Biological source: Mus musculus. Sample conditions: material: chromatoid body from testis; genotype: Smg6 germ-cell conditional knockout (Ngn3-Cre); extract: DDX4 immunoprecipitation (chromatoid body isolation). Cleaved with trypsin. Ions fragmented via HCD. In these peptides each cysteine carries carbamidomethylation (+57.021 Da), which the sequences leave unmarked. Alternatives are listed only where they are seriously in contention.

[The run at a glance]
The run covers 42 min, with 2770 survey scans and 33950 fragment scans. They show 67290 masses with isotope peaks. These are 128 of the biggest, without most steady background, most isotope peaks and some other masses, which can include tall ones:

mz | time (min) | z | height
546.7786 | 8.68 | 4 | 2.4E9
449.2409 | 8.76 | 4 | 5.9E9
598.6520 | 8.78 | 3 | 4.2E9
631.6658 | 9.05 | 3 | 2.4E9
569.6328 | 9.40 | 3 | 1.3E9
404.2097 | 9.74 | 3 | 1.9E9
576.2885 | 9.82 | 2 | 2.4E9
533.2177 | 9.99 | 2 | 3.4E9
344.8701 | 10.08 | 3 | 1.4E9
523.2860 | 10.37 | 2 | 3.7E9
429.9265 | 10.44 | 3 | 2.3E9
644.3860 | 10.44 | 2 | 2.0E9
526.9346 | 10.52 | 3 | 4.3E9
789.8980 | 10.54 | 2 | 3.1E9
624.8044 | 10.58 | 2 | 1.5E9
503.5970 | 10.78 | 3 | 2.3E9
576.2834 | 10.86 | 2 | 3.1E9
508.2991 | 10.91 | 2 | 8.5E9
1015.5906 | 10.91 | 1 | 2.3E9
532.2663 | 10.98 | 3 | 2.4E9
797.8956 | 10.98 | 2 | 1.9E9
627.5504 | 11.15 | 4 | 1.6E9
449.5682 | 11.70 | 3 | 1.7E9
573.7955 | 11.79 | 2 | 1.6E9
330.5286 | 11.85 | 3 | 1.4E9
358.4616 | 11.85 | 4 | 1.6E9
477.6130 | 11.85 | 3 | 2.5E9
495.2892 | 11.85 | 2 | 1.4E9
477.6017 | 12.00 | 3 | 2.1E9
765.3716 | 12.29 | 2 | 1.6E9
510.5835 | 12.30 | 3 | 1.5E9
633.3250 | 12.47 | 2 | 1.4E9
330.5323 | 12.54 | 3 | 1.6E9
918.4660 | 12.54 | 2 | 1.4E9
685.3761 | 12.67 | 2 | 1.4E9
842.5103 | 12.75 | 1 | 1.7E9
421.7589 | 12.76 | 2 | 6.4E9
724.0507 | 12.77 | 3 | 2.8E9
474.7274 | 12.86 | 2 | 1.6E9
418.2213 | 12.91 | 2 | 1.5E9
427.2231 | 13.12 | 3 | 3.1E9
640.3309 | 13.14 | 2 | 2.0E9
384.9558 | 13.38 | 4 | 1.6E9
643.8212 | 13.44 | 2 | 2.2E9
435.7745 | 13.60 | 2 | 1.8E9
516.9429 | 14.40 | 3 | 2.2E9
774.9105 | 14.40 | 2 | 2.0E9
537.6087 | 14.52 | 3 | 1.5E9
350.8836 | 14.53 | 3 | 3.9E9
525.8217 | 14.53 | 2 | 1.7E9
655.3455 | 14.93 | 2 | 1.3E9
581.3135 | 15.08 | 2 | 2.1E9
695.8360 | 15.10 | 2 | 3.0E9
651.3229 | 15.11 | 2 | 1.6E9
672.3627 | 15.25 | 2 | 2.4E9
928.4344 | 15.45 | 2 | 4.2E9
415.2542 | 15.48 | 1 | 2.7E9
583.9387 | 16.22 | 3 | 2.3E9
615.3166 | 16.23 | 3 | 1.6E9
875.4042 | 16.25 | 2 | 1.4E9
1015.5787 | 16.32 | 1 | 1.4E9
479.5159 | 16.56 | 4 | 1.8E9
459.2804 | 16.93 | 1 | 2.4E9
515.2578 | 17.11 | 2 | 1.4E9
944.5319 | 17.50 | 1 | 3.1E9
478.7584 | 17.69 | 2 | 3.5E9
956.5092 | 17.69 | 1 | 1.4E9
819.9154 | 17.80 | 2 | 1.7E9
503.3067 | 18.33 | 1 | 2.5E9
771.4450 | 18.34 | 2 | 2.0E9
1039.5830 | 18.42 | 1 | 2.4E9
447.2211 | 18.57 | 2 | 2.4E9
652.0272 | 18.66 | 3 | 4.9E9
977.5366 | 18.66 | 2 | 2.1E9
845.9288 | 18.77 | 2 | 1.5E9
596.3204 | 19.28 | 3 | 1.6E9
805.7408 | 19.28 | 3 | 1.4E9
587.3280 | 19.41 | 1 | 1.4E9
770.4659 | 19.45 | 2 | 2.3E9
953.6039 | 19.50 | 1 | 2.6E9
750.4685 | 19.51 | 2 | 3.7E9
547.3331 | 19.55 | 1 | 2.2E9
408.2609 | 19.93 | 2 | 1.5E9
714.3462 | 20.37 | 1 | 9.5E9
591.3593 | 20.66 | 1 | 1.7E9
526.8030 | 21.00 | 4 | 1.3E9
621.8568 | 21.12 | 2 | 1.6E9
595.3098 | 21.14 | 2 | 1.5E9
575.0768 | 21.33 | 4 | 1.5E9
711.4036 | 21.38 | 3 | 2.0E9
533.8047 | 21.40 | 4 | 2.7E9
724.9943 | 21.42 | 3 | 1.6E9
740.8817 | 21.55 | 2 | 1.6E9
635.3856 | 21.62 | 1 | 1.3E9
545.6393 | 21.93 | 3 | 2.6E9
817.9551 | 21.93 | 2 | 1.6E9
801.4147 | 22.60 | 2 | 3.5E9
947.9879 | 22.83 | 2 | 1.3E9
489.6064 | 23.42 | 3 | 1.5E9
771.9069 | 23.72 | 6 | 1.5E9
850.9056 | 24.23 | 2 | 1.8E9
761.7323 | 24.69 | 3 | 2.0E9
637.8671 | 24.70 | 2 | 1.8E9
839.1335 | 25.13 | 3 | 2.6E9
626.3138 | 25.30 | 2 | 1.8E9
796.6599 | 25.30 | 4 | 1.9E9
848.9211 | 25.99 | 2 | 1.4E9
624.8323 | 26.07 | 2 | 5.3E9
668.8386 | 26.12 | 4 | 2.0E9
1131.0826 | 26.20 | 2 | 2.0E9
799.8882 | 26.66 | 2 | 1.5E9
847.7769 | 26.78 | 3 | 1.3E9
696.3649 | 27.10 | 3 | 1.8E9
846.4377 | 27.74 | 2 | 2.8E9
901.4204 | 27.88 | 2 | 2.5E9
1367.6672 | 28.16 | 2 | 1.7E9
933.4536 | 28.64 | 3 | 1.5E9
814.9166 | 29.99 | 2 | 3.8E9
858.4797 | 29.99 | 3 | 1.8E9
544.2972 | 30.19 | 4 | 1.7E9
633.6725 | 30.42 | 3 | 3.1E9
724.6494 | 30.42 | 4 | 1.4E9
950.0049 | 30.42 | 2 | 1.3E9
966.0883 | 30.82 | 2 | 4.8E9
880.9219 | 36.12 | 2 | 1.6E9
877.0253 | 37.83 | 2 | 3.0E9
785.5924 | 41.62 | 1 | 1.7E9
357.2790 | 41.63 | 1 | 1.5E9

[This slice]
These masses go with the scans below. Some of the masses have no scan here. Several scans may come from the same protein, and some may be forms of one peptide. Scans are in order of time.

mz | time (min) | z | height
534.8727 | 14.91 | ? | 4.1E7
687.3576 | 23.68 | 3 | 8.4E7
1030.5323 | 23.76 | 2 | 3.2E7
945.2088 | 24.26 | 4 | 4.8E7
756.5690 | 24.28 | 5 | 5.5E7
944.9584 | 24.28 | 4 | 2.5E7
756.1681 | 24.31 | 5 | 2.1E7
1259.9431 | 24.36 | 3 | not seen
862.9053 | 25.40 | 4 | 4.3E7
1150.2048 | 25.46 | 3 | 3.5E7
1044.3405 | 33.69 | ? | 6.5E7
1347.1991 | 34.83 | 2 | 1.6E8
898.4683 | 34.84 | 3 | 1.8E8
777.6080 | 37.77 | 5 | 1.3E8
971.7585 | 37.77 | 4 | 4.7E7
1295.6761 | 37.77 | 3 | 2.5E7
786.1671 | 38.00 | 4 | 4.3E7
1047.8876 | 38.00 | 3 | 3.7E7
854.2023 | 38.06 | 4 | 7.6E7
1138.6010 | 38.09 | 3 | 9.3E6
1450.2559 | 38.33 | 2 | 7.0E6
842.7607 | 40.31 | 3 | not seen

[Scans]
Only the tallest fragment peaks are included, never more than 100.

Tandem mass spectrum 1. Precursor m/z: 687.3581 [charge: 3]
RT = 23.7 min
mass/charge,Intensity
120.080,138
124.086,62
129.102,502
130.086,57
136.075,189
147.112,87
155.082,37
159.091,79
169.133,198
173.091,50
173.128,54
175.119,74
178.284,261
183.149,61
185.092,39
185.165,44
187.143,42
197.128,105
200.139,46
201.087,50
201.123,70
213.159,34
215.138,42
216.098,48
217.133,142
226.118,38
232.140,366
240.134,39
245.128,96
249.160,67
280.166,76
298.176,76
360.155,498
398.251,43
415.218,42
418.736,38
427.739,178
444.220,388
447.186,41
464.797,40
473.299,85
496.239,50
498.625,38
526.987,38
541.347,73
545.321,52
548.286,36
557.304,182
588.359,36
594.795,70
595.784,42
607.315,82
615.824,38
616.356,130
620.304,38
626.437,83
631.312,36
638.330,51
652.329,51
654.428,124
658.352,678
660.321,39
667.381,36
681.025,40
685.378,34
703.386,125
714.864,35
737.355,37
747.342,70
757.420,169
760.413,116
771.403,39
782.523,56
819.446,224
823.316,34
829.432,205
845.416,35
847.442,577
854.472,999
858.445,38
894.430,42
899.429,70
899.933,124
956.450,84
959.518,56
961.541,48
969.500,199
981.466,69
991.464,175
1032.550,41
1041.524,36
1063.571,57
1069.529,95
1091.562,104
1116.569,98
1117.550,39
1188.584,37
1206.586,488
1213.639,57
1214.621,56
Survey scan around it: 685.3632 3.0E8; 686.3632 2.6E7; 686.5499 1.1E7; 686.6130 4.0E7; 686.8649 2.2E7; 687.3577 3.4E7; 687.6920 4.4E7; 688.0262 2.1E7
Marked peaks: y1 at 175.119; y2 at 232.140; y4 at 444.220; y5 at 557.304; y6 at 658.352; y7 at 757.420; y8 at 854.472; y8++ at 427.739; y9 at 969.500; y10 at 1116.569; y11++ at 607.315; b4 at 398.251; b5 at 545.321; b6 at 616.356; b7 at 703.386; b8 at 760.413; b9 at 847.442; b11 at 1091.562; b12 at 1206.586; b13++ at 652.329; y8-H2O++ at 418.736; b7-H2O at 685.378; b9-H2O at 829.432; b9-H2O++ at 415.218; b12-H2O at 1188.584; b12-H2O++ at 594.795; a6 at 588.359; a9 at 819.446; a11 at 1063.571; internal PV-CO at 169.133; internal VT-CO at 173.128; internal SP at 185.092; internal TL-CO at 187.143; internal PV at 197.128; internal VT at 201.123; internal TL at 215.138; internal ASG at 216.098; internal PF-CO at 217.133; internal PF at 245.128; internal PVT-H2O at 280.166; internal PVT at 298.176; internal PFD at 360.155; internal SPFD at 447.186; imm. F at 120.080
Top hit: GRAIFASGSPFDPVTLPDGR, probability 0.99

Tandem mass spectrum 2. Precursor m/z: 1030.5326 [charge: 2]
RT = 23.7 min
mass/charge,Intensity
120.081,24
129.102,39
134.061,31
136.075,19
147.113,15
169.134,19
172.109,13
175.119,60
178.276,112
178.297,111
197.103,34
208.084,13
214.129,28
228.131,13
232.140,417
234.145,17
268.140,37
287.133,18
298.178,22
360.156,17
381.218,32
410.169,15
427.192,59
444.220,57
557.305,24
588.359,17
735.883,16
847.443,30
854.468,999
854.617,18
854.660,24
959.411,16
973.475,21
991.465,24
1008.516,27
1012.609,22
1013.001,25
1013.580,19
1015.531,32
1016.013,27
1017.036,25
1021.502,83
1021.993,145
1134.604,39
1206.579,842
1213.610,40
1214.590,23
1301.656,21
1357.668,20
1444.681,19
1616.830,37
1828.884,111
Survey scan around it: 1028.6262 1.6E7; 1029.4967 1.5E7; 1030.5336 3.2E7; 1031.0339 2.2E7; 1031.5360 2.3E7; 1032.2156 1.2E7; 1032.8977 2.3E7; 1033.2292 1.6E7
Same neutral mass as scan 1, in a different charge state and at about the same time. Recurring here: scan 1's b9, b12, y1, y2, y4, y5 and y8.
Marked peaks: y1 at 175.119; y2 at 232.140; y4 at 444.220; y5 at 557.305; y8 at 854.468; y11 at 1213.610; y13 at 1357.668; y14 at 1444.681; b2 at 214.129; b9 at 847.443; b12 at 1206.579; b16 at 1616.830; y4-NH3 at 427.192; b2-NH3 at 197.103; b3-NH3 at 268.140; b4-NH3 at 381.218; internal PFD at 360.156; imm. F at 120.081
Top hit: GRAIFASGSPFDPVTLPDGR, probability 0.90

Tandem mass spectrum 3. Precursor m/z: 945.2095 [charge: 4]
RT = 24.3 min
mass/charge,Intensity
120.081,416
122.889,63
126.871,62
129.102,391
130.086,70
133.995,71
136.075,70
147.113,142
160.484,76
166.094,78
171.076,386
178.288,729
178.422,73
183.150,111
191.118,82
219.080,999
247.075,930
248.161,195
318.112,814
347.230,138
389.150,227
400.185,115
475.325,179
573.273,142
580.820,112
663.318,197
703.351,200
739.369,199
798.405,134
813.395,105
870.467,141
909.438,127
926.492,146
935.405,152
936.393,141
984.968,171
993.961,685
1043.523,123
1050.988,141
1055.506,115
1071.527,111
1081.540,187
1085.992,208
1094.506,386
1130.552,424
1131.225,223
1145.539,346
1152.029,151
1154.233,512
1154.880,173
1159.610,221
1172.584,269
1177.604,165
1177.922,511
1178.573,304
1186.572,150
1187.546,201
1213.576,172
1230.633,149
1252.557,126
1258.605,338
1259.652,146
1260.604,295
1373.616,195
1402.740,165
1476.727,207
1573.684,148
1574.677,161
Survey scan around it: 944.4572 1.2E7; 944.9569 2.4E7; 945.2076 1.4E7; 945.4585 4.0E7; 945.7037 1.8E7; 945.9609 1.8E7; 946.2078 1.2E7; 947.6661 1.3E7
Marked peaks: y1 at 147.113; y2 at 248.161; y3 at 347.230; y4 at 475.325; y8 at 1055.506; y10 at 1213.576; y11 at 1373.616; y13 at 1573.684; y17++ at 993.961; y18++ at 1050.988; y19++ at 1094.506; y21++ at 1186.572; b2 at 247.075; b3 at 318.112; b4 at 389.150; b8 at 935.405; b10 at 1145.539; b10++ at 573.273; b12++ at 703.351; b13 at 1476.727; y1-H2O at 129.102; y1-NH3 at 130.086; y7-NH3 at 909.438; y17-H2O++ at 984.968; y19-NH3++ at 1085.992; a2 at 219.080; internal SNPT at 400.185; imm. F at 120.081; imm. Y at 136.075; y13 isotope at 1574.677
Top hit: DMAAFNERPIIFALSNPTSKAECSAEQCYKVTK with an M+1 precursor, probability 0.99

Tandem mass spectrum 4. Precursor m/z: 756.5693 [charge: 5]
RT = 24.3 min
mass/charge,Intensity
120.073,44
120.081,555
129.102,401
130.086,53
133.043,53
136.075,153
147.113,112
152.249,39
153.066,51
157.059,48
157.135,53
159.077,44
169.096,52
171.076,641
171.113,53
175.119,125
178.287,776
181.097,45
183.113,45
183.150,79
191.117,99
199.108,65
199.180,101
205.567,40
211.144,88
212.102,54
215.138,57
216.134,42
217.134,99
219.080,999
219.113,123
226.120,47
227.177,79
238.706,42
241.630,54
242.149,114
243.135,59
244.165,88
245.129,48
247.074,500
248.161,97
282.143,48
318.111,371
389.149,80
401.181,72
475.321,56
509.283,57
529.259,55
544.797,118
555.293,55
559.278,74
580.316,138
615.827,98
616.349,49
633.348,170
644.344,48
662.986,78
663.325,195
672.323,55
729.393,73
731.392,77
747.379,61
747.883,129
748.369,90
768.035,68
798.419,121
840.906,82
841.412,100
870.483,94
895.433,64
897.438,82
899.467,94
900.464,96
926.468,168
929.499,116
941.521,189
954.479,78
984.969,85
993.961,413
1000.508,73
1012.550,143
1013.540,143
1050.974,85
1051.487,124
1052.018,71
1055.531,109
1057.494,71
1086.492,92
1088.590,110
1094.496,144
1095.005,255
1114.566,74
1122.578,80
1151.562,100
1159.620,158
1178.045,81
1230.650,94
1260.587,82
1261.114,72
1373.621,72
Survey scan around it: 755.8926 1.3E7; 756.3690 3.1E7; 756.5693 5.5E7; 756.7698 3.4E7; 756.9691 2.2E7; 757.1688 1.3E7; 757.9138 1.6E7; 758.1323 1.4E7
Marked peaks: y1 at 147.113; y2 at 248.161; y4 at 475.321; y6 at 798.419; y7 at 926.468; y8 at 1055.531; y11 at 1373.621; y17++ at 993.961; y17+++ at 662.986; y18++ at 1050.974; y19++ at 1094.496; b2 at 247.074; b3 at 318.111; b4 at 389.149; y1-H2O at 129.102; y1-NH3 at 130.086; y17-H2O++ at 984.969; y21-NH3++ at 1178.045; a2 at 219.080; imm. F at 120.081; imm. C(cam) at 133.043; imm. Y at 136.075; y17+++ isotope at 663.325; y19++ isotope at 1095.005
Top hit: DMAAFNERPIIFALSNPTSKAECSAEQCYKVTK with an M+2 precursor, probability 0.80; DMAAFNERPIIFALSN[+0.9840]PTSKAECSAEQCYKVTK with an M+1 precursor, probability 0.05

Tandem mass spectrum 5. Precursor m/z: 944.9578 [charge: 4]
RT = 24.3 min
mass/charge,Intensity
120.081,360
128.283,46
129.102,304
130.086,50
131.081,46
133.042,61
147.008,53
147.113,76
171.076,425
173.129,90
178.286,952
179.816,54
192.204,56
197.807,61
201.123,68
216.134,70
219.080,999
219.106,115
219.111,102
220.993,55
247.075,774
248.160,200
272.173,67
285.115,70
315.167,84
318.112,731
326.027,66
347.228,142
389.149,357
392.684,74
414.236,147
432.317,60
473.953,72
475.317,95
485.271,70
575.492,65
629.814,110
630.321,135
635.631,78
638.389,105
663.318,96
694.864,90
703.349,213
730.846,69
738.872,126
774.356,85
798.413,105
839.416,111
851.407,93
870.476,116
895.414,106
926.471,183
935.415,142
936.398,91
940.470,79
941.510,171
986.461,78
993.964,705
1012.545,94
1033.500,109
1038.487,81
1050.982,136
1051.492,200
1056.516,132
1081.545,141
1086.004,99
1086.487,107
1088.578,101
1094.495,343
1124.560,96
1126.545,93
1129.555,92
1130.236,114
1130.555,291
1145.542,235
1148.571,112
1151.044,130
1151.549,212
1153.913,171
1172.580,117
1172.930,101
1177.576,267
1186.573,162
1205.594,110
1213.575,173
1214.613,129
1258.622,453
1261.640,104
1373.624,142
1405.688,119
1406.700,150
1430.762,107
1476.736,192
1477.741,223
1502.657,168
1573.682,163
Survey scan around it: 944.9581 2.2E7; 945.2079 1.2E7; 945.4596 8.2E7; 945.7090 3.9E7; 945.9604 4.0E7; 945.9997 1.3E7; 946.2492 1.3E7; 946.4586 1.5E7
Marked peaks: y1 at 147.113; y2 at 248.160; y3 at 347.228; y4 at 475.317; y5 at 638.389; y6 at 798.413; y7 at 926.471; y9 at 1126.545; y10 at 1213.575; y11 at 1373.624; y12 at 1502.657; y13 at 1573.682; y14++ at 851.407; y17++ at 993.964; y18++ at 1050.982; y19++ at 1094.495; y20++ at 1151.044; y21++ at 1186.573; y29+++ at 1130.236; y30+++ at 1153.913; y31+++ at 1177.576; b2 at 247.075; b3 at 318.112; b4 at 389.149; b8 at 935.415; b10 at 1145.542; b11 at 1258.622; b11++ at 629.814; b12 at 1405.688; b12++ at 703.349; b13 at 1476.736; b13++ at 738.872; y1-H2O at 129.102; y1-NH3 at 130.086; y8-NH3 at 1038.487; y19-NH3++ at 1086.004; b21-NH3++ at 1129.555; a2 at 219.080; precursor-H2O++++ at 940.470; internal LS-CO at 173.129; internal LS at 201.123; internal SK at 216.134; internal AF at 219.111; internal LSN at 315.167; internal PTSK at 414.236; internal PTSKA at 485.271; imm. F at 120.081; imm. C(cam) at 133.042; b11++ isotope at 630.321; y18++ isotope at 1051.492; y20++ isotope at 1151.549; b12 isotope at 1406.700; b13 isotope at 1477.741
Top hit: DMAAFNERPIIFALSNPTSKAECSAEQCYKVTK, probability 0.99

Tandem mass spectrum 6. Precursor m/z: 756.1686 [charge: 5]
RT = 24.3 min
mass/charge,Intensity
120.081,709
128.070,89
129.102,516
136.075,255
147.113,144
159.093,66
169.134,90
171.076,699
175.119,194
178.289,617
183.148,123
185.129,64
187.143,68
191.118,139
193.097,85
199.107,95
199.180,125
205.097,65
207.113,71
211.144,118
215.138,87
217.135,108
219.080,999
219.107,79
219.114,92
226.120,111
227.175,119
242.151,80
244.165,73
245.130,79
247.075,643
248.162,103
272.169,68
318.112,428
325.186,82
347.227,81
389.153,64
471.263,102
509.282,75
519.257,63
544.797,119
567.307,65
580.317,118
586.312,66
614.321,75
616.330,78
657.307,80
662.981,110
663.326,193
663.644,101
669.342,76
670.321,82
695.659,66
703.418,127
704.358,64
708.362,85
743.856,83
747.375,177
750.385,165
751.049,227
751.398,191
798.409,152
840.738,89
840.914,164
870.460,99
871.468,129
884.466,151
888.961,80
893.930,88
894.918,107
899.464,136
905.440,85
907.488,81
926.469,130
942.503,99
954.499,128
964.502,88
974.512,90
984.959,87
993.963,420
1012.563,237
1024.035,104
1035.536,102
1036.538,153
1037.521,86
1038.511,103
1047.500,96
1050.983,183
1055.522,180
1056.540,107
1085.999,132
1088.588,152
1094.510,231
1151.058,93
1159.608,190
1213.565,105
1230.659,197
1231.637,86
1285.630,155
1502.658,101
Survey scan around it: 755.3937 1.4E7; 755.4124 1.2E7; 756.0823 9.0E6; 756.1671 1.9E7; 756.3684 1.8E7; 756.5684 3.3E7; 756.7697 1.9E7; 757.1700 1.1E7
The same neutral mass as scan 5, in a different charge state and at about the same time. The peaks in common include scan 5's y6, y7, y10, y12, y17++, y18++, y19++ and y20++.
Marked peaks: y1 at 147.113; y2 at 248.162; y3 at 347.227; y6 at 798.409; y7 at 926.469; y8 at 1055.522; y10 at 1213.565; y12 at 1502.658; y15++ at 894.918; y17++ at 993.963; y17+++ at 662.981; y18++ at 1050.983; y19++ at 1094.510; y20++ at 1151.058; b2 at 247.075; b3 at 318.112; b4 at 389.153; b19++ at 1038.511; y1-H2O at 129.102; y8-H2O at 1037.521; y8-H2O++ at 519.257; y17-H2O++ at 984.959; y19-NH3++ at 1085.999; a2 at 219.080; imm. F at 120.081; imm. Y at 136.075
Top hit: DMAAFNERPIIFALSNPTSKAECSAEQCYKVTK, probability 0.99

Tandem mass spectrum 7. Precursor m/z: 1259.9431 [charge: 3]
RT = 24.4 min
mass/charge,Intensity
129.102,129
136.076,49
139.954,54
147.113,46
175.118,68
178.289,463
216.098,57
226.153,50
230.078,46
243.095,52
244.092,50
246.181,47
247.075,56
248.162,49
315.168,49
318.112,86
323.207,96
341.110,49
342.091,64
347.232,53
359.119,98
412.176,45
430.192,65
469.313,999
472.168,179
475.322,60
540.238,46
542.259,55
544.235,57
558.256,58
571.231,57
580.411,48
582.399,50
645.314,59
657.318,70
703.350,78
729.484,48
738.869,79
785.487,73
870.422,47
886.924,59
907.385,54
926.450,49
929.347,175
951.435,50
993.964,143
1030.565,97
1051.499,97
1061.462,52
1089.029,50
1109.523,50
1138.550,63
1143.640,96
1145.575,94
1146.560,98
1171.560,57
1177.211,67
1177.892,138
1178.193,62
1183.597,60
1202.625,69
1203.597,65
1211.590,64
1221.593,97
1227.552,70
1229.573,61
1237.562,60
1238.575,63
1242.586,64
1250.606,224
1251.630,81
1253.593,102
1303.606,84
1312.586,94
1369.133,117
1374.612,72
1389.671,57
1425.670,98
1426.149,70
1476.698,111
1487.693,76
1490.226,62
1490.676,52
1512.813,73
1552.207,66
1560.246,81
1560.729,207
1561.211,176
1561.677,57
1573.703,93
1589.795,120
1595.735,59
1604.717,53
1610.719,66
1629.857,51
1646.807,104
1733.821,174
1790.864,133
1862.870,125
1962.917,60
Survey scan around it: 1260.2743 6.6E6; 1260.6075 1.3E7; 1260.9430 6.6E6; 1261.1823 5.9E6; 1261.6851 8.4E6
Marked peaks: y1 at 147.113; y2 at 248.162; y3 at 347.232; y4 at 475.322; y13 at 1573.703; y17++ at 993.964; b2 at 247.075; b3 at 318.112; b12++ at 703.350; b13++ at 738.869; b14 at 1589.795; b16 at 1790.864; b22++ at 1202.625; b26++ at 1426.149; b27++ at 1490.226; y1-H2O at 129.102; y9-NH3 at 1109.523; b28-H2O++ at 1561.211; b28-NH3++ at 1561.677; precursor-H2O+++ at 1253.593; imm. Y at 136.076
Top hit: DMAAFNERPIIFALSNPTSKAECSAEQCYKVTK with an M+1 precursor, probability 0.90

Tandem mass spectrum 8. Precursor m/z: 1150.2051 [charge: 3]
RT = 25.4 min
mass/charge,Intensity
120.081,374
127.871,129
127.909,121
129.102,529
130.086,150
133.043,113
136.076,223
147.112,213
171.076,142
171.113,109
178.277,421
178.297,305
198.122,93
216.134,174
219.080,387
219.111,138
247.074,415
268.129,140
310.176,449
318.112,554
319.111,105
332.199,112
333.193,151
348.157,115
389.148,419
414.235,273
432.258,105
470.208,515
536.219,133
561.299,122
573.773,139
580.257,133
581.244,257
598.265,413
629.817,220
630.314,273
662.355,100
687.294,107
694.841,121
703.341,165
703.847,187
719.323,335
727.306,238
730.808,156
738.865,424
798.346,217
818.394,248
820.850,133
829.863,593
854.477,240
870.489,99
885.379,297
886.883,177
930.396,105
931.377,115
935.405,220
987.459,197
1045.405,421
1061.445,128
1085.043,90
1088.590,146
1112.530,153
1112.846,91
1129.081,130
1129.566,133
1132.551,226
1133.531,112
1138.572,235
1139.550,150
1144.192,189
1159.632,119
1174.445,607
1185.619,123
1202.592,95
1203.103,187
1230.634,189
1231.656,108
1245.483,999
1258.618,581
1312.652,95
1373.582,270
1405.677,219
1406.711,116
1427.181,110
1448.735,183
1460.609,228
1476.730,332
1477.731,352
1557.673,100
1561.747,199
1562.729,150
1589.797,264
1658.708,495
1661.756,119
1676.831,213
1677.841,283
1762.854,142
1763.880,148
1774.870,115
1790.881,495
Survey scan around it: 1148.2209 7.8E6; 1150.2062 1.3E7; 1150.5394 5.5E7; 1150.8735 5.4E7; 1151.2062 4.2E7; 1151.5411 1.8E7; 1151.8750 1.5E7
Compared with scan 5, this peptide measures about 328.21 Da lighter. Shared peaks include that scan's b8, b11, b11++, b12, b12++, b13, b13++ and y1. Moved by the same mass: scan 5's y5 to 310.176 (y2 here), y6 to 470.208 (y3 here), y7 to 598.265 (y4 here), y9 to 798.346 (y6 here), y10 to 885.379 (y7 here).
Marked peaks: y1 at 147.112; y2 at 310.176; y3 at 470.208; y4 at 598.265; y5 at 727.306; y6 at 798.346; y7 at 885.379; y8 at 1045.405; y9 at 1174.445; y10 at 1245.483; y11 at 1373.582; y11++ at 687.294; y12 at 1460.609; y12++ at 730.808; y14 at 1658.708; y14++ at 829.863; y15++ at 886.883; y16++ at 930.396; b2 at 247.074; b3 at 318.112; b4 at 389.148; b5 at 536.219; b8 at 935.405; b11 at 1258.618; b11++ at 629.817; b12 at 1405.677; b12++ at 703.341; b13 at 1476.730; b13++ at 738.865; b14 at 1589.797; b15 at 1676.831; b16 at 1790.881; b22++ at 1202.592; y1-H2O at 129.102; y1-NH3 at 130.086; y4-H2O at 580.257; y4-NH3 at 581.244; y14-H2O++ at 820.850; b12-NH3++ at 694.841; b21-H2O++ at 1129.081; b21-NH3++ at 1129.566; a2 at 219.080; a11 at 1230.634; a13 at 1448.735; precursor-H2O+++ at 1144.192; internal SK-H2O at 198.122; internal SK at 216.134; internal AF at 219.111; internal IFA at 332.199; internal PTSK at 414.235; imm. F at 120.081; imm. C(cam) at 133.043; imm. Y at 136.076; b11++ isotope at 630.314; b12++ isotope at 703.847; b22++ isotope at 1203.103; b13 isotope at 1477.731; b15 isotope at 1677.841
Top hit: DMAAFNERPIIFALSNPTSKAECSAEQCYK, probability 0.99

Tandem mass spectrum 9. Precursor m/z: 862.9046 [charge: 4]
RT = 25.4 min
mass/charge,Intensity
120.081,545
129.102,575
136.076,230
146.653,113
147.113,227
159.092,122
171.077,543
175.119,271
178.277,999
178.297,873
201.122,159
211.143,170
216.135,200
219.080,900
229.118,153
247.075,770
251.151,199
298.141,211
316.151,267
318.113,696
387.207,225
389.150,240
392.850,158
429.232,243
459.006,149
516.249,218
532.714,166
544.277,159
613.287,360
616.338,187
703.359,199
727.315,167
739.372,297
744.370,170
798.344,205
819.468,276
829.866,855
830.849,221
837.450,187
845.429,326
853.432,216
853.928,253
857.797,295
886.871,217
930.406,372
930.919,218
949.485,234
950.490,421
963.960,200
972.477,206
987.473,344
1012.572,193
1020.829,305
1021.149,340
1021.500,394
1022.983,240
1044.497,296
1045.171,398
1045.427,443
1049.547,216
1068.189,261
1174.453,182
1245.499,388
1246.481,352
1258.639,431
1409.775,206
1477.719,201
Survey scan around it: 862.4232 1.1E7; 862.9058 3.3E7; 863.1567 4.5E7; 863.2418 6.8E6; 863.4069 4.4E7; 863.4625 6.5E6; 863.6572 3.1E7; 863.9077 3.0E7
The same neutral mass as scan 8, at another charge and at about the same time. Recurring here: scan 8's y5, y6, y8, y9, y10, y14++, y15++ and y16++.
Marked peaks: y1 at 147.113; y5 at 727.315; y6 at 798.344; y8 at 1045.427; y9 at 1174.453; y10 at 1245.499; y14++ at 829.866; y15++ at 886.871; y16++ at 930.406; y26+++ at 1020.829; y27+++ at 1044.497; y28+++ at 1068.189; b2 at 247.075; b3 at 318.113; b4 at 389.150; b11 at 1258.639; b12++ at 703.359; y1-H2O at 129.102; a2 at 219.080; imm. F at 120.081; imm. Y at 136.076
Top hit: DMAAFNERPIIFALSNPTSKAECSAEQCYK, probability 0.90

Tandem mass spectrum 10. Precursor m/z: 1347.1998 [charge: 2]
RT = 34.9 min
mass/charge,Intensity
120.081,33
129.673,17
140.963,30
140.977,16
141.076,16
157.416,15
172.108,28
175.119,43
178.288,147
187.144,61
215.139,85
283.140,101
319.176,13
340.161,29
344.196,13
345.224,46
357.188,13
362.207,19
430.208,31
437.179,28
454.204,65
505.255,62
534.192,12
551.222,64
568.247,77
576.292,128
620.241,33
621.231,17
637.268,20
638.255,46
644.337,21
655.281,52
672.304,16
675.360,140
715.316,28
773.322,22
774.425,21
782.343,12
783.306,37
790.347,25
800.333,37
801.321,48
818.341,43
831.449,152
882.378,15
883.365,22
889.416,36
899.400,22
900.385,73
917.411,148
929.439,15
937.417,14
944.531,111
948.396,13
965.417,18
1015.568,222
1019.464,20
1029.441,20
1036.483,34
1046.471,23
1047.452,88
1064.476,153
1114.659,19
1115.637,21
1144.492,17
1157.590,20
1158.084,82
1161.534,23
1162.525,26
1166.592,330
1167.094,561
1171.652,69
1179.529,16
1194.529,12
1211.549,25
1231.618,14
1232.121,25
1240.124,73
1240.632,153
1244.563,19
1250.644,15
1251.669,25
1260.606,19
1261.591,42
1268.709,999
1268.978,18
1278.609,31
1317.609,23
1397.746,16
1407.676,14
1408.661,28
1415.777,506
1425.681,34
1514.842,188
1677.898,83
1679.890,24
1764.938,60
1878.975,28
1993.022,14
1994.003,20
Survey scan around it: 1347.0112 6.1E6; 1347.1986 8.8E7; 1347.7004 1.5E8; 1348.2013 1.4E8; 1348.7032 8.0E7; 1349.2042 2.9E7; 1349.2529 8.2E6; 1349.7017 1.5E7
Marked peaks: y1 at 175.119; y3 at 345.224; y4 at 505.255; y5 at 576.292; y6 at 675.360; y7 at 774.425; y8 at 831.449; y9 at 944.531; y10 at 1015.568; y12 at 1171.652; y13 at 1268.709; y14 at 1415.777; y15 at 1514.842; y16 at 1677.898; y17 at 1764.938; y18 at 1878.975; y19 at 1993.022; y23++ at 1166.592; y24++ at 1240.124; b2 at 215.139; b3 at 362.207; b6 at 644.337; b9 at 929.439; b11 at 1179.529; b12 at 1278.609; b13 at 1425.681; y13-NH3 at 1251.669; y23-H2O++ at 1157.590; y23-NH3++ at 1158.084; y24-NH3++ at 1231.618; b3-H2O at 344.196; b11-H2O at 1161.534; b11-NH3 at 1162.525; b12-H2O at 1260.606; b12-NH3 at 1261.591; b13-H2O at 1407.676; b13-NH3 at 1408.661; a2 at 187.144; internal PGQ at 283.140; internal PGQG at 340.161; internal FPGQ at 430.208; internal PGQGN at 454.204; internal PGQGNN at 568.247; imm. F at 120.081; y23++ isotope at 1167.094; y24-NH3++ isotope at 1232.121; y24++ isotope at 1240.632
Top hit: TLFPGQGNNSYVFPGVALGVVACGLR, probability 0.99

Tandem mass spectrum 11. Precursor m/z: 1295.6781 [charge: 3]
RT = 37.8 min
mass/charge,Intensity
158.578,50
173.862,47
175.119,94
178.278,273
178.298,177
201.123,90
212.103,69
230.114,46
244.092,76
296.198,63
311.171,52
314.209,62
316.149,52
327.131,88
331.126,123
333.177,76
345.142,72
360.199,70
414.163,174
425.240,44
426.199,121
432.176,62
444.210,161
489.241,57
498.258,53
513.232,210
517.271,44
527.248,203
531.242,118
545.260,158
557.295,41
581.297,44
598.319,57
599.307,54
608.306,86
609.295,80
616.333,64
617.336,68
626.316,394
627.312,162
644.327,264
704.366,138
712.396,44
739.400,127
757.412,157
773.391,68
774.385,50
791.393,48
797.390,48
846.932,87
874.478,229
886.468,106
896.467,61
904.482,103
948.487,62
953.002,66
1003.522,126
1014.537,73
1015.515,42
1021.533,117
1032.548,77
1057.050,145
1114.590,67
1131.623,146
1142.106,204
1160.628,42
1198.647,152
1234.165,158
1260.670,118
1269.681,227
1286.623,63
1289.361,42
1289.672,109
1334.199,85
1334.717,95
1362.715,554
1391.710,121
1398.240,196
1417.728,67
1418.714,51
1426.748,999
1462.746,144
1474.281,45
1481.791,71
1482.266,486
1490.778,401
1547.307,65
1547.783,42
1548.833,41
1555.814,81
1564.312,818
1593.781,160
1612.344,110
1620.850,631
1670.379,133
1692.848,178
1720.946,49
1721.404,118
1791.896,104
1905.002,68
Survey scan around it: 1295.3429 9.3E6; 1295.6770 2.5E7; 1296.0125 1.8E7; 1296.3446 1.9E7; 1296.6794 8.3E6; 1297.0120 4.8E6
Marked peaks: y1 at 175.119; y3 at 360.199; y4 at 489.241; y5 at 617.336; y6 at 704.366; y8 at 874.478; y9 at 1003.522; y10 at 1131.623; y11 at 1260.670; y12 at 1391.710; y13 at 1462.746; y14 at 1593.781; y14++ at 797.390; y15 at 1692.848; y15++ at 846.932; y16 at 1791.896; y16++ at 896.467; y17 at 1905.002; y17++ at 953.002; y18++ at 1021.533; y19++ at 1057.050; y21++ at 1142.106; y22++ at 1198.647; y23++ at 1234.165; y24++ at 1269.681; y25++ at 1334.199; y26++ at 1362.715; y27++ at 1398.240; y28++ at 1426.748; y29++ at 1490.778; y30++ at 1564.312; y31++ at 1620.850; y32++ at 1670.379; b2 at 201.123; b3 at 316.149; b4 at 444.210; b5 at 545.260; b6 at 644.327; b7 at 757.412; b8 at 904.482; b9 at 1032.548; y10-NH3 at 1114.590; y28-H2O++ at 1417.728; y29-H2O++ at 1481.791; y29-NH3++ at 1482.266; y30-NH3++ at 1555.814; y31-NH3++ at 1612.344; b4-H2O at 426.199; b5-H2O at 527.248; b6-H2O at 626.316; b7-H2O at 739.400; b8-H2O at 886.468; b9-H2O at 1014.537; b9-NH3 at 1015.515; a6 at 616.333; precursor-H2O+++ at 1289.361; precursor-NH3+++ at 1289.672; internal QT-H2O at 212.103; internal QT at 230.114; internal DQ at 244.092; internal TVL-H2O at 296.198; internal TVL at 314.209; internal DQT-H2O at 327.131; internal SDQ at 331.126; internal DQT at 345.142; internal SDQT at 432.176
Top hit: LSDQTVLFQGAGEAALGIAHLVVMAMEKEGLSKENAR with an M+1 precursor, probability 0.98

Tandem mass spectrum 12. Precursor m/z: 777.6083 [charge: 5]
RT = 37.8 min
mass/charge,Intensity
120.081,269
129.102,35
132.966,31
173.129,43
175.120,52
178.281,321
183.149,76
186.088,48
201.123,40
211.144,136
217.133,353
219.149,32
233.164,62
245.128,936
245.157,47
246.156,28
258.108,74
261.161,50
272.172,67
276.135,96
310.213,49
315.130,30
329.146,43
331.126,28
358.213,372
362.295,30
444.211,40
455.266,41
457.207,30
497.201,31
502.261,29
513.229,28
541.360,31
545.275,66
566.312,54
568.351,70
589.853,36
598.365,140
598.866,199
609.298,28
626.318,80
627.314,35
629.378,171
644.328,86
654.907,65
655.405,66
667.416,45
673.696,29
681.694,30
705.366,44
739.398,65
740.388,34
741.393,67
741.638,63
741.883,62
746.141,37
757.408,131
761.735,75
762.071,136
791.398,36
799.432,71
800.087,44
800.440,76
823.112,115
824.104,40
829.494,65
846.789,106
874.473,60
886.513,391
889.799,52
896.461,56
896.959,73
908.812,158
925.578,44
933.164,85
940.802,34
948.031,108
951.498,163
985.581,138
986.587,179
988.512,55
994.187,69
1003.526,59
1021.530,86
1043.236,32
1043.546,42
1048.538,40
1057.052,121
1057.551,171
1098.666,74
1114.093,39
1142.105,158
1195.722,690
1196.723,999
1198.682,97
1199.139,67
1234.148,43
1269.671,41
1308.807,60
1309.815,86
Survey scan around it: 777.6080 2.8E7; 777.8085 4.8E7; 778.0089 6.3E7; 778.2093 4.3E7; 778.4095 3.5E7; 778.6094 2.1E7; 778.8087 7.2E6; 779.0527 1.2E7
Marked peaks: y1 at 175.120; y2 at 246.156; y4++ at 245.128; y8 at 874.473; y9 at 1003.526; y9++ at 502.261; y10++ at 566.312; y16++ at 896.461; y18++ at 1021.530; y19++ at 1057.052; y21++ at 1142.105; y21+++ at 761.735; y22+++ at 799.432; y23++ at 1234.148; y23+++ at 823.112; y24++ at 1269.671; y24+++ at 846.789; y25+++ at 889.799; y26+++ at 908.812; y28+++ at 951.498; y29+++ at 994.187; b2 at 201.123; b4 at 444.211; b6 at 644.328; b7 at 757.408; y7-NH3 at 800.440; y19-NH3++ at 1048.538; b6-H2O at 626.318; b7-H2O at 739.398; b7-NH3 at 740.388; a2 at 173.129; internal GAG at 186.088; internal AGE at 258.108; internal ENA at 315.130; internal AGEA at 329.146; internal SDQ at 331.126; imm. F at 120.081; y21+++ isotope at 762.071; y16++ isotope at 896.959; y19++ isotope at 1057.551
Top hit: LSDQTVLFQGAGEAALGIAHLVVMAMEKEGLSKENAR, probability 0.99

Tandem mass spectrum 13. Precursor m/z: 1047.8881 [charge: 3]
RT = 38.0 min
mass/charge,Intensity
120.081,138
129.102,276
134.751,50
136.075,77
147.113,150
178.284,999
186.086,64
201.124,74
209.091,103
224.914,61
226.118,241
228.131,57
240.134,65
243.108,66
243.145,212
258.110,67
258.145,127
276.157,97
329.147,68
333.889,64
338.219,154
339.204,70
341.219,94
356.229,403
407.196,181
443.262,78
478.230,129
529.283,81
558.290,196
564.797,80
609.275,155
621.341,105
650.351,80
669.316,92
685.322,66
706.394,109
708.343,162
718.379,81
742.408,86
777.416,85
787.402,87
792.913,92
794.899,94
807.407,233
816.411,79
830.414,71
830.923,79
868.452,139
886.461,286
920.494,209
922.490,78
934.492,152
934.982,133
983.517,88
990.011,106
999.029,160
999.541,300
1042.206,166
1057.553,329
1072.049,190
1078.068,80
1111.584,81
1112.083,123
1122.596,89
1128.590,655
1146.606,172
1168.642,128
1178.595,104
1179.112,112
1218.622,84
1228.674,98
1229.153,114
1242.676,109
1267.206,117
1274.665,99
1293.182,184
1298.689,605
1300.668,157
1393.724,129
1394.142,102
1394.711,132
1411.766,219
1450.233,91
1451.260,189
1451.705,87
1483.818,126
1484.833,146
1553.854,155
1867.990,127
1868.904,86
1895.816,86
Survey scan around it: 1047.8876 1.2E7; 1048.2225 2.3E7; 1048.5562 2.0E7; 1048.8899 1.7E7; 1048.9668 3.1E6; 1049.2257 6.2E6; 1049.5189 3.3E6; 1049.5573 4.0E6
Marked peaks: y1 at 147.113; y2 at 276.157; y3 at 407.196; y4 at 478.230; y5 at 609.275; y6 at 708.343; y7 at 807.407; y8 at 920.494; y9 at 1057.553; y9++ at 529.283; y10 at 1128.590; y10++ at 564.797; y11++ at 621.341; y12 at 1298.689; y13 at 1411.766; y13++ at 706.394; y15 at 1553.854; y15++ at 777.416; y19 at 1867.990; y19++ at 934.492; y21++ at 1072.049; y24++ at 1228.674; y27++ at 1393.724; y28++ at 1450.233; b2 at 243.145; b3 at 356.229; b4 at 443.262; b5 at 558.290; b7 at 787.402; b8 at 886.461; b9 at 999.541; b10 at 1146.606; b11 at 1274.665; b15++ at 794.899; b16++ at 830.414; b18++ at 922.490; b22++ at 1111.584; b25++ at 1267.206; y1-H2O at 129.102; y2-H2O at 258.145; y20-NH3++ at 990.011; b2-NH3 at 226.118; b3-H2O at 338.219; b3-NH3 at 339.204; b6-NH3 at 669.316; b8-H2O at 868.452; b20-NH3++ at 999.029; precursor-NH3+++ at 1042.206; internal QG at 186.086; internal LS at 201.124; internal AGE at 258.110; internal AGEA at 329.147; imm. F at 120.081; b16++ isotope at 830.923; b22++ isotope at 1112.083
Top hit: NKLSDQTVLFQGAGEAALGIAHLVVMAMEK, probability 0.99

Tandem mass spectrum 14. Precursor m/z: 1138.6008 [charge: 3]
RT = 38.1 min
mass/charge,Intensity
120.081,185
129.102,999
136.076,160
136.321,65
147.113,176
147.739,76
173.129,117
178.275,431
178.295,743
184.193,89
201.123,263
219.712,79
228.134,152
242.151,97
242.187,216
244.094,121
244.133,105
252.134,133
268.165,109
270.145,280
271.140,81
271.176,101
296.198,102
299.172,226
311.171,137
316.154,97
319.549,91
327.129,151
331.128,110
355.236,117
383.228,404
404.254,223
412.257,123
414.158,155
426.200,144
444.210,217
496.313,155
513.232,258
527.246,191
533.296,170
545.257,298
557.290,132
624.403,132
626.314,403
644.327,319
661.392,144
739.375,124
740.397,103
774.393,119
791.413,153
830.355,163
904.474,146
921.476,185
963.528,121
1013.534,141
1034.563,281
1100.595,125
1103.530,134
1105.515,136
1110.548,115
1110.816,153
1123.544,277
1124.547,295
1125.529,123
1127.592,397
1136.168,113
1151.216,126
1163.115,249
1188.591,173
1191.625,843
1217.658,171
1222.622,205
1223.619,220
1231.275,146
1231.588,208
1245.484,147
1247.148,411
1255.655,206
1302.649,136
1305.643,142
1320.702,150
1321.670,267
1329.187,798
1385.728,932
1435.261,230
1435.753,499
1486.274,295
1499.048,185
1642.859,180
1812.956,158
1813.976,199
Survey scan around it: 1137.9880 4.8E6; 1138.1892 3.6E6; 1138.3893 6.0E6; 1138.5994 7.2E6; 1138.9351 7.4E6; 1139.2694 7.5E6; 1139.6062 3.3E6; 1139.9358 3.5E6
Against scan 12, this peptide measures about 470.22 Da lighter. Recurring here: that scan's b2, b4 and b6. Moved by the same mass, divided by the ion's charge: scan 12's y8 to 404.254 (y4 here), y9 to 533.296 (y5 here), y24++ to 1034.563 (y20++ here).
Marked peaks: y1 at 147.113; y4 at 404.254; y5 at 533.296; y6 at 661.392; y8 at 921.476; y10 at 1123.544; y11 at 1222.622; y12 at 1321.670; y15 at 1642.859; y17 at 1812.956; y18++ at 963.528; y20++ at 1034.563; y22++ at 1127.592; y23++ at 1163.115; y24++ at 1191.625; y25++ at 1255.655; y26++ at 1329.187; y27++ at 1385.728; y28++ at 1435.261; b2 at 201.123; b3 at 316.154; b4 at 444.210; b5 at 545.257; b6 at 644.327; b8 at 904.474; b25++ at 1247.148; y1-H2O at 129.102; y26-NH3++ at 1320.702; b4-H2O at 426.200; b5-H2O at 527.246; b6-H2O at 626.314; b7-NH3 at 740.397; a2 at 173.129; internal ALG at 242.151; internal DQ at 244.094; imm. F at 120.081; y10 isotope at 1124.547; y11 isotope at 1223.619; y28++ isotope at 1435.753
Top hit: LSDQTVLFQGAGEAALGIAHLVVMAMEKEGLSK, probability 0.99

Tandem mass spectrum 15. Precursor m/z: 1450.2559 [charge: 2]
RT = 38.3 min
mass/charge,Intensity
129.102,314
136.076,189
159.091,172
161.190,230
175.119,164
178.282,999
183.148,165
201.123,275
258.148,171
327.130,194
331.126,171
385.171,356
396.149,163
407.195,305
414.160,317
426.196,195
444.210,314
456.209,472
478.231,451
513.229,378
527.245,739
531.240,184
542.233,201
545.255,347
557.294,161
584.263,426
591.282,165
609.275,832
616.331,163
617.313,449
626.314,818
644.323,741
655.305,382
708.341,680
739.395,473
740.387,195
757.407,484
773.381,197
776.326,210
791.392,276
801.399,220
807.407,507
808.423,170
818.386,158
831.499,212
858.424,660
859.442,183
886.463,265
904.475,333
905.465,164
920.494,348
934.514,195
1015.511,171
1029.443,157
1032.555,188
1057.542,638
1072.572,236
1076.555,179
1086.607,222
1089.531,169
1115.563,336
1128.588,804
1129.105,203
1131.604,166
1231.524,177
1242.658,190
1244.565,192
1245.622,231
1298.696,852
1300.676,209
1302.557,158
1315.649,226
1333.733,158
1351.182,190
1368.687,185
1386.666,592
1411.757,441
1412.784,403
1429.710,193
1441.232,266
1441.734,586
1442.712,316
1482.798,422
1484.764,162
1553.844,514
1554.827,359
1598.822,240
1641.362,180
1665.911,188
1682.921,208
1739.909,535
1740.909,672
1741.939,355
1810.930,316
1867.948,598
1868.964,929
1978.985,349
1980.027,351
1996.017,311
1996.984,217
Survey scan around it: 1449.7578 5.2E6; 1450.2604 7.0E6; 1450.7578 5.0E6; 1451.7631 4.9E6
Compared with scan 13, this peptide measures about 242.15 Da lighter. The peaks in common include that scan's y6, y7, y8, y9, y10, y12, y13 and y15. Shifted by that mass: scan 13's b4 to 201.123 (b2 here), b7 to 545.255 (b5 here), b8 to 644.323 (b6 here), b9 to 757.407 (b7 here), b10 to 904.475 (b8 here).
Marked peaks: y3 at 407.195; y4 at 478.231; y5 at 609.275; y6 at 708.341; y7 at 807.407; y8 at 920.494; y9 at 1057.542; y10 at 1128.588; y12 at 1298.696; y13 at 1411.757; y14 at 1482.798; y15 at 1553.844; y16 at 1682.921; y17 at 1739.909; y18 at 1810.930; y19 at 1867.948; y20 at 1996.017; b2 at 201.123; b4 at 444.210; b5 at 545.255; b6 at 644.323; b7 at 757.407; b8 at 904.475; b9 at 1032.555; b20 at 1980.027; y1-H2O at 129.102; y2-H2O at 258.148; y20-NH3 at 1978.985; b4-H2O at 426.196; b5-H2O at 527.245; b6-H2O at 626.314; b7-H2O at 739.395; b7-NH3 at 740.387; b8-H2O at 886.463; b9-NH3 at 1015.511; b27-NH3++ at 1368.687; a6 at 616.331; precursor-H2O++ at 1441.232; precursor-NH3++ at 1441.734; internal SDQ at 331.126; y17 isotope at 1740.909; y19 isotope at 1868.964
Top hit: LSDQTVLFQGAGEAALGIAHLVVMAMEK, probability 0.99

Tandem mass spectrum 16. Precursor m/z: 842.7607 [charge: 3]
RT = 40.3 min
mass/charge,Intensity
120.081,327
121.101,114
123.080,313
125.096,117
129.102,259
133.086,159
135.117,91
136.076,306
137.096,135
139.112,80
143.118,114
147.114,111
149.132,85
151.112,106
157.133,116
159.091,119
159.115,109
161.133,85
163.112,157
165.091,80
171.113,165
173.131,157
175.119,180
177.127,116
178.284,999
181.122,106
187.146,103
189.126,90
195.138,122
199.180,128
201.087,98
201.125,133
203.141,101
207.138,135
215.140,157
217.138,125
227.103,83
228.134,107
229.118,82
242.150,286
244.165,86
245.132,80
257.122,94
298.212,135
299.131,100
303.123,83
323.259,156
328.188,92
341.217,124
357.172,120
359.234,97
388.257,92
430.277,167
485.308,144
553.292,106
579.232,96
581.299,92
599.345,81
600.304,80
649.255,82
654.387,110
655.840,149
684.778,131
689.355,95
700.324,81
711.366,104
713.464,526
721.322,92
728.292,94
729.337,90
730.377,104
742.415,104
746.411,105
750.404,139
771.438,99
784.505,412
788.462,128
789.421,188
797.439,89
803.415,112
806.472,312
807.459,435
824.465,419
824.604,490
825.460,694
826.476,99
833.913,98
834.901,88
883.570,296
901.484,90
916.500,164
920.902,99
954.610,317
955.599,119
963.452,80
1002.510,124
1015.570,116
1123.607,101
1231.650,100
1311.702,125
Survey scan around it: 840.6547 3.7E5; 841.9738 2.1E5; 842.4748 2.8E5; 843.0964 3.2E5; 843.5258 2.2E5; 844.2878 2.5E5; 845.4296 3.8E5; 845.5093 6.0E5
Marked peaks: y1 at 175.119; y3 at 359.234; y4 at 430.277; y7 at 713.464; y8 at 784.505; y9 at 883.570; y10 at 954.610; imm. F at 120.081; imm. Y at 136.076
Top hit: YCTFNDDIQGTASVAVAGLLAALR, probability 0.90

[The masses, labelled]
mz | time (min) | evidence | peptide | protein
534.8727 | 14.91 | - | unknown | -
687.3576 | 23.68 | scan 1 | GRAIFASGSPFDPVTLPDGR | Me1
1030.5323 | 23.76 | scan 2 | GRAIFASGSPFDPVTLPDGR | Me1
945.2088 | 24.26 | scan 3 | DMAAFNERPIIFALSNPTSKAECSAEQCYKVTK with an M+1 precursor | Me1
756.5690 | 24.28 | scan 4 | DMAAFNERPIIFALSNPTSKAECSAEQCYKVTK with an M+2 precursor (uncertain) | Me1
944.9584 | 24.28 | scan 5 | DMAAFNERPIIFALSNPTSKAECSAEQCYKVTK | Me1
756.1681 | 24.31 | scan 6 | DMAAFNERPIIFALSNPTSKAECSAEQCYKVTK | Me1
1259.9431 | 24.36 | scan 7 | DMAAFNERPIIFALSNPTSKAECSAEQCYKVTK with an M+1 precursor | Me1
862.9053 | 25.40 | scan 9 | DMAAFNERPIIFALSNPTSKAECSAEQCYK | Me1
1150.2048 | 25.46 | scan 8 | DMAAFNERPIIFALSNPTSKAECSAEQCYK | Me1
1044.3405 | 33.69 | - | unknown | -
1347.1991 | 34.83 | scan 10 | TLFPGQGNNSYVFPGVALGVVACGLR | Me1
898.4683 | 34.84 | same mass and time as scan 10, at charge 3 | TLFPGQGNNSYVFPGVALGVVACGLR | Me1
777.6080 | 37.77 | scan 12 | LSDQTVLFQGAGEAALGIAHLVVMAMEKEGLSKENAR | Me1
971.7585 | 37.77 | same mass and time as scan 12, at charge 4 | LSDQTVLFQGAGEAALGIAHLVVMAMEKEGLSKENAR | Me1
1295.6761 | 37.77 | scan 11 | LSDQTVLFQGAGEAALGIAHLVVMAMEKEGLSKENAR with an M+1 precursor | Me1
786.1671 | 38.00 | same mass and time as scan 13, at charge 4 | NKLSDQTVLFQGAGEAALGIAHLVVMAMEK | Me1
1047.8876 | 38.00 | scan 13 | NKLSDQTVLFQGAGEAALGIAHLVVMAMEK | Me1
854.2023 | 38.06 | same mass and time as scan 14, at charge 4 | LSDQTVLFQGAGEAALGIAHLVVMAMEKEGLSK | Me1
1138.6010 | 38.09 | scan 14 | LSDQTVLFQGAGEAALGIAHLVVMAMEKEGLSK | Me1
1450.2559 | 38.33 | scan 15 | LSDQTVLFQGAGEAALGIAHLVVMAMEK | Me1
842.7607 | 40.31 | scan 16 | YCTFNDDIQGTASVAVAGLLAALR | Me1

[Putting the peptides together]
- Scans 1, 2, 3, 4, 5, 6, 7, 8, 9, 10, 11, 12, 13, 14, 15 and 16: 9 peptides of NADP-dependent malic enzyme (Me1, P06801). These scans cover residues 263-286, 290-328 and 393-471 of its 572 residues.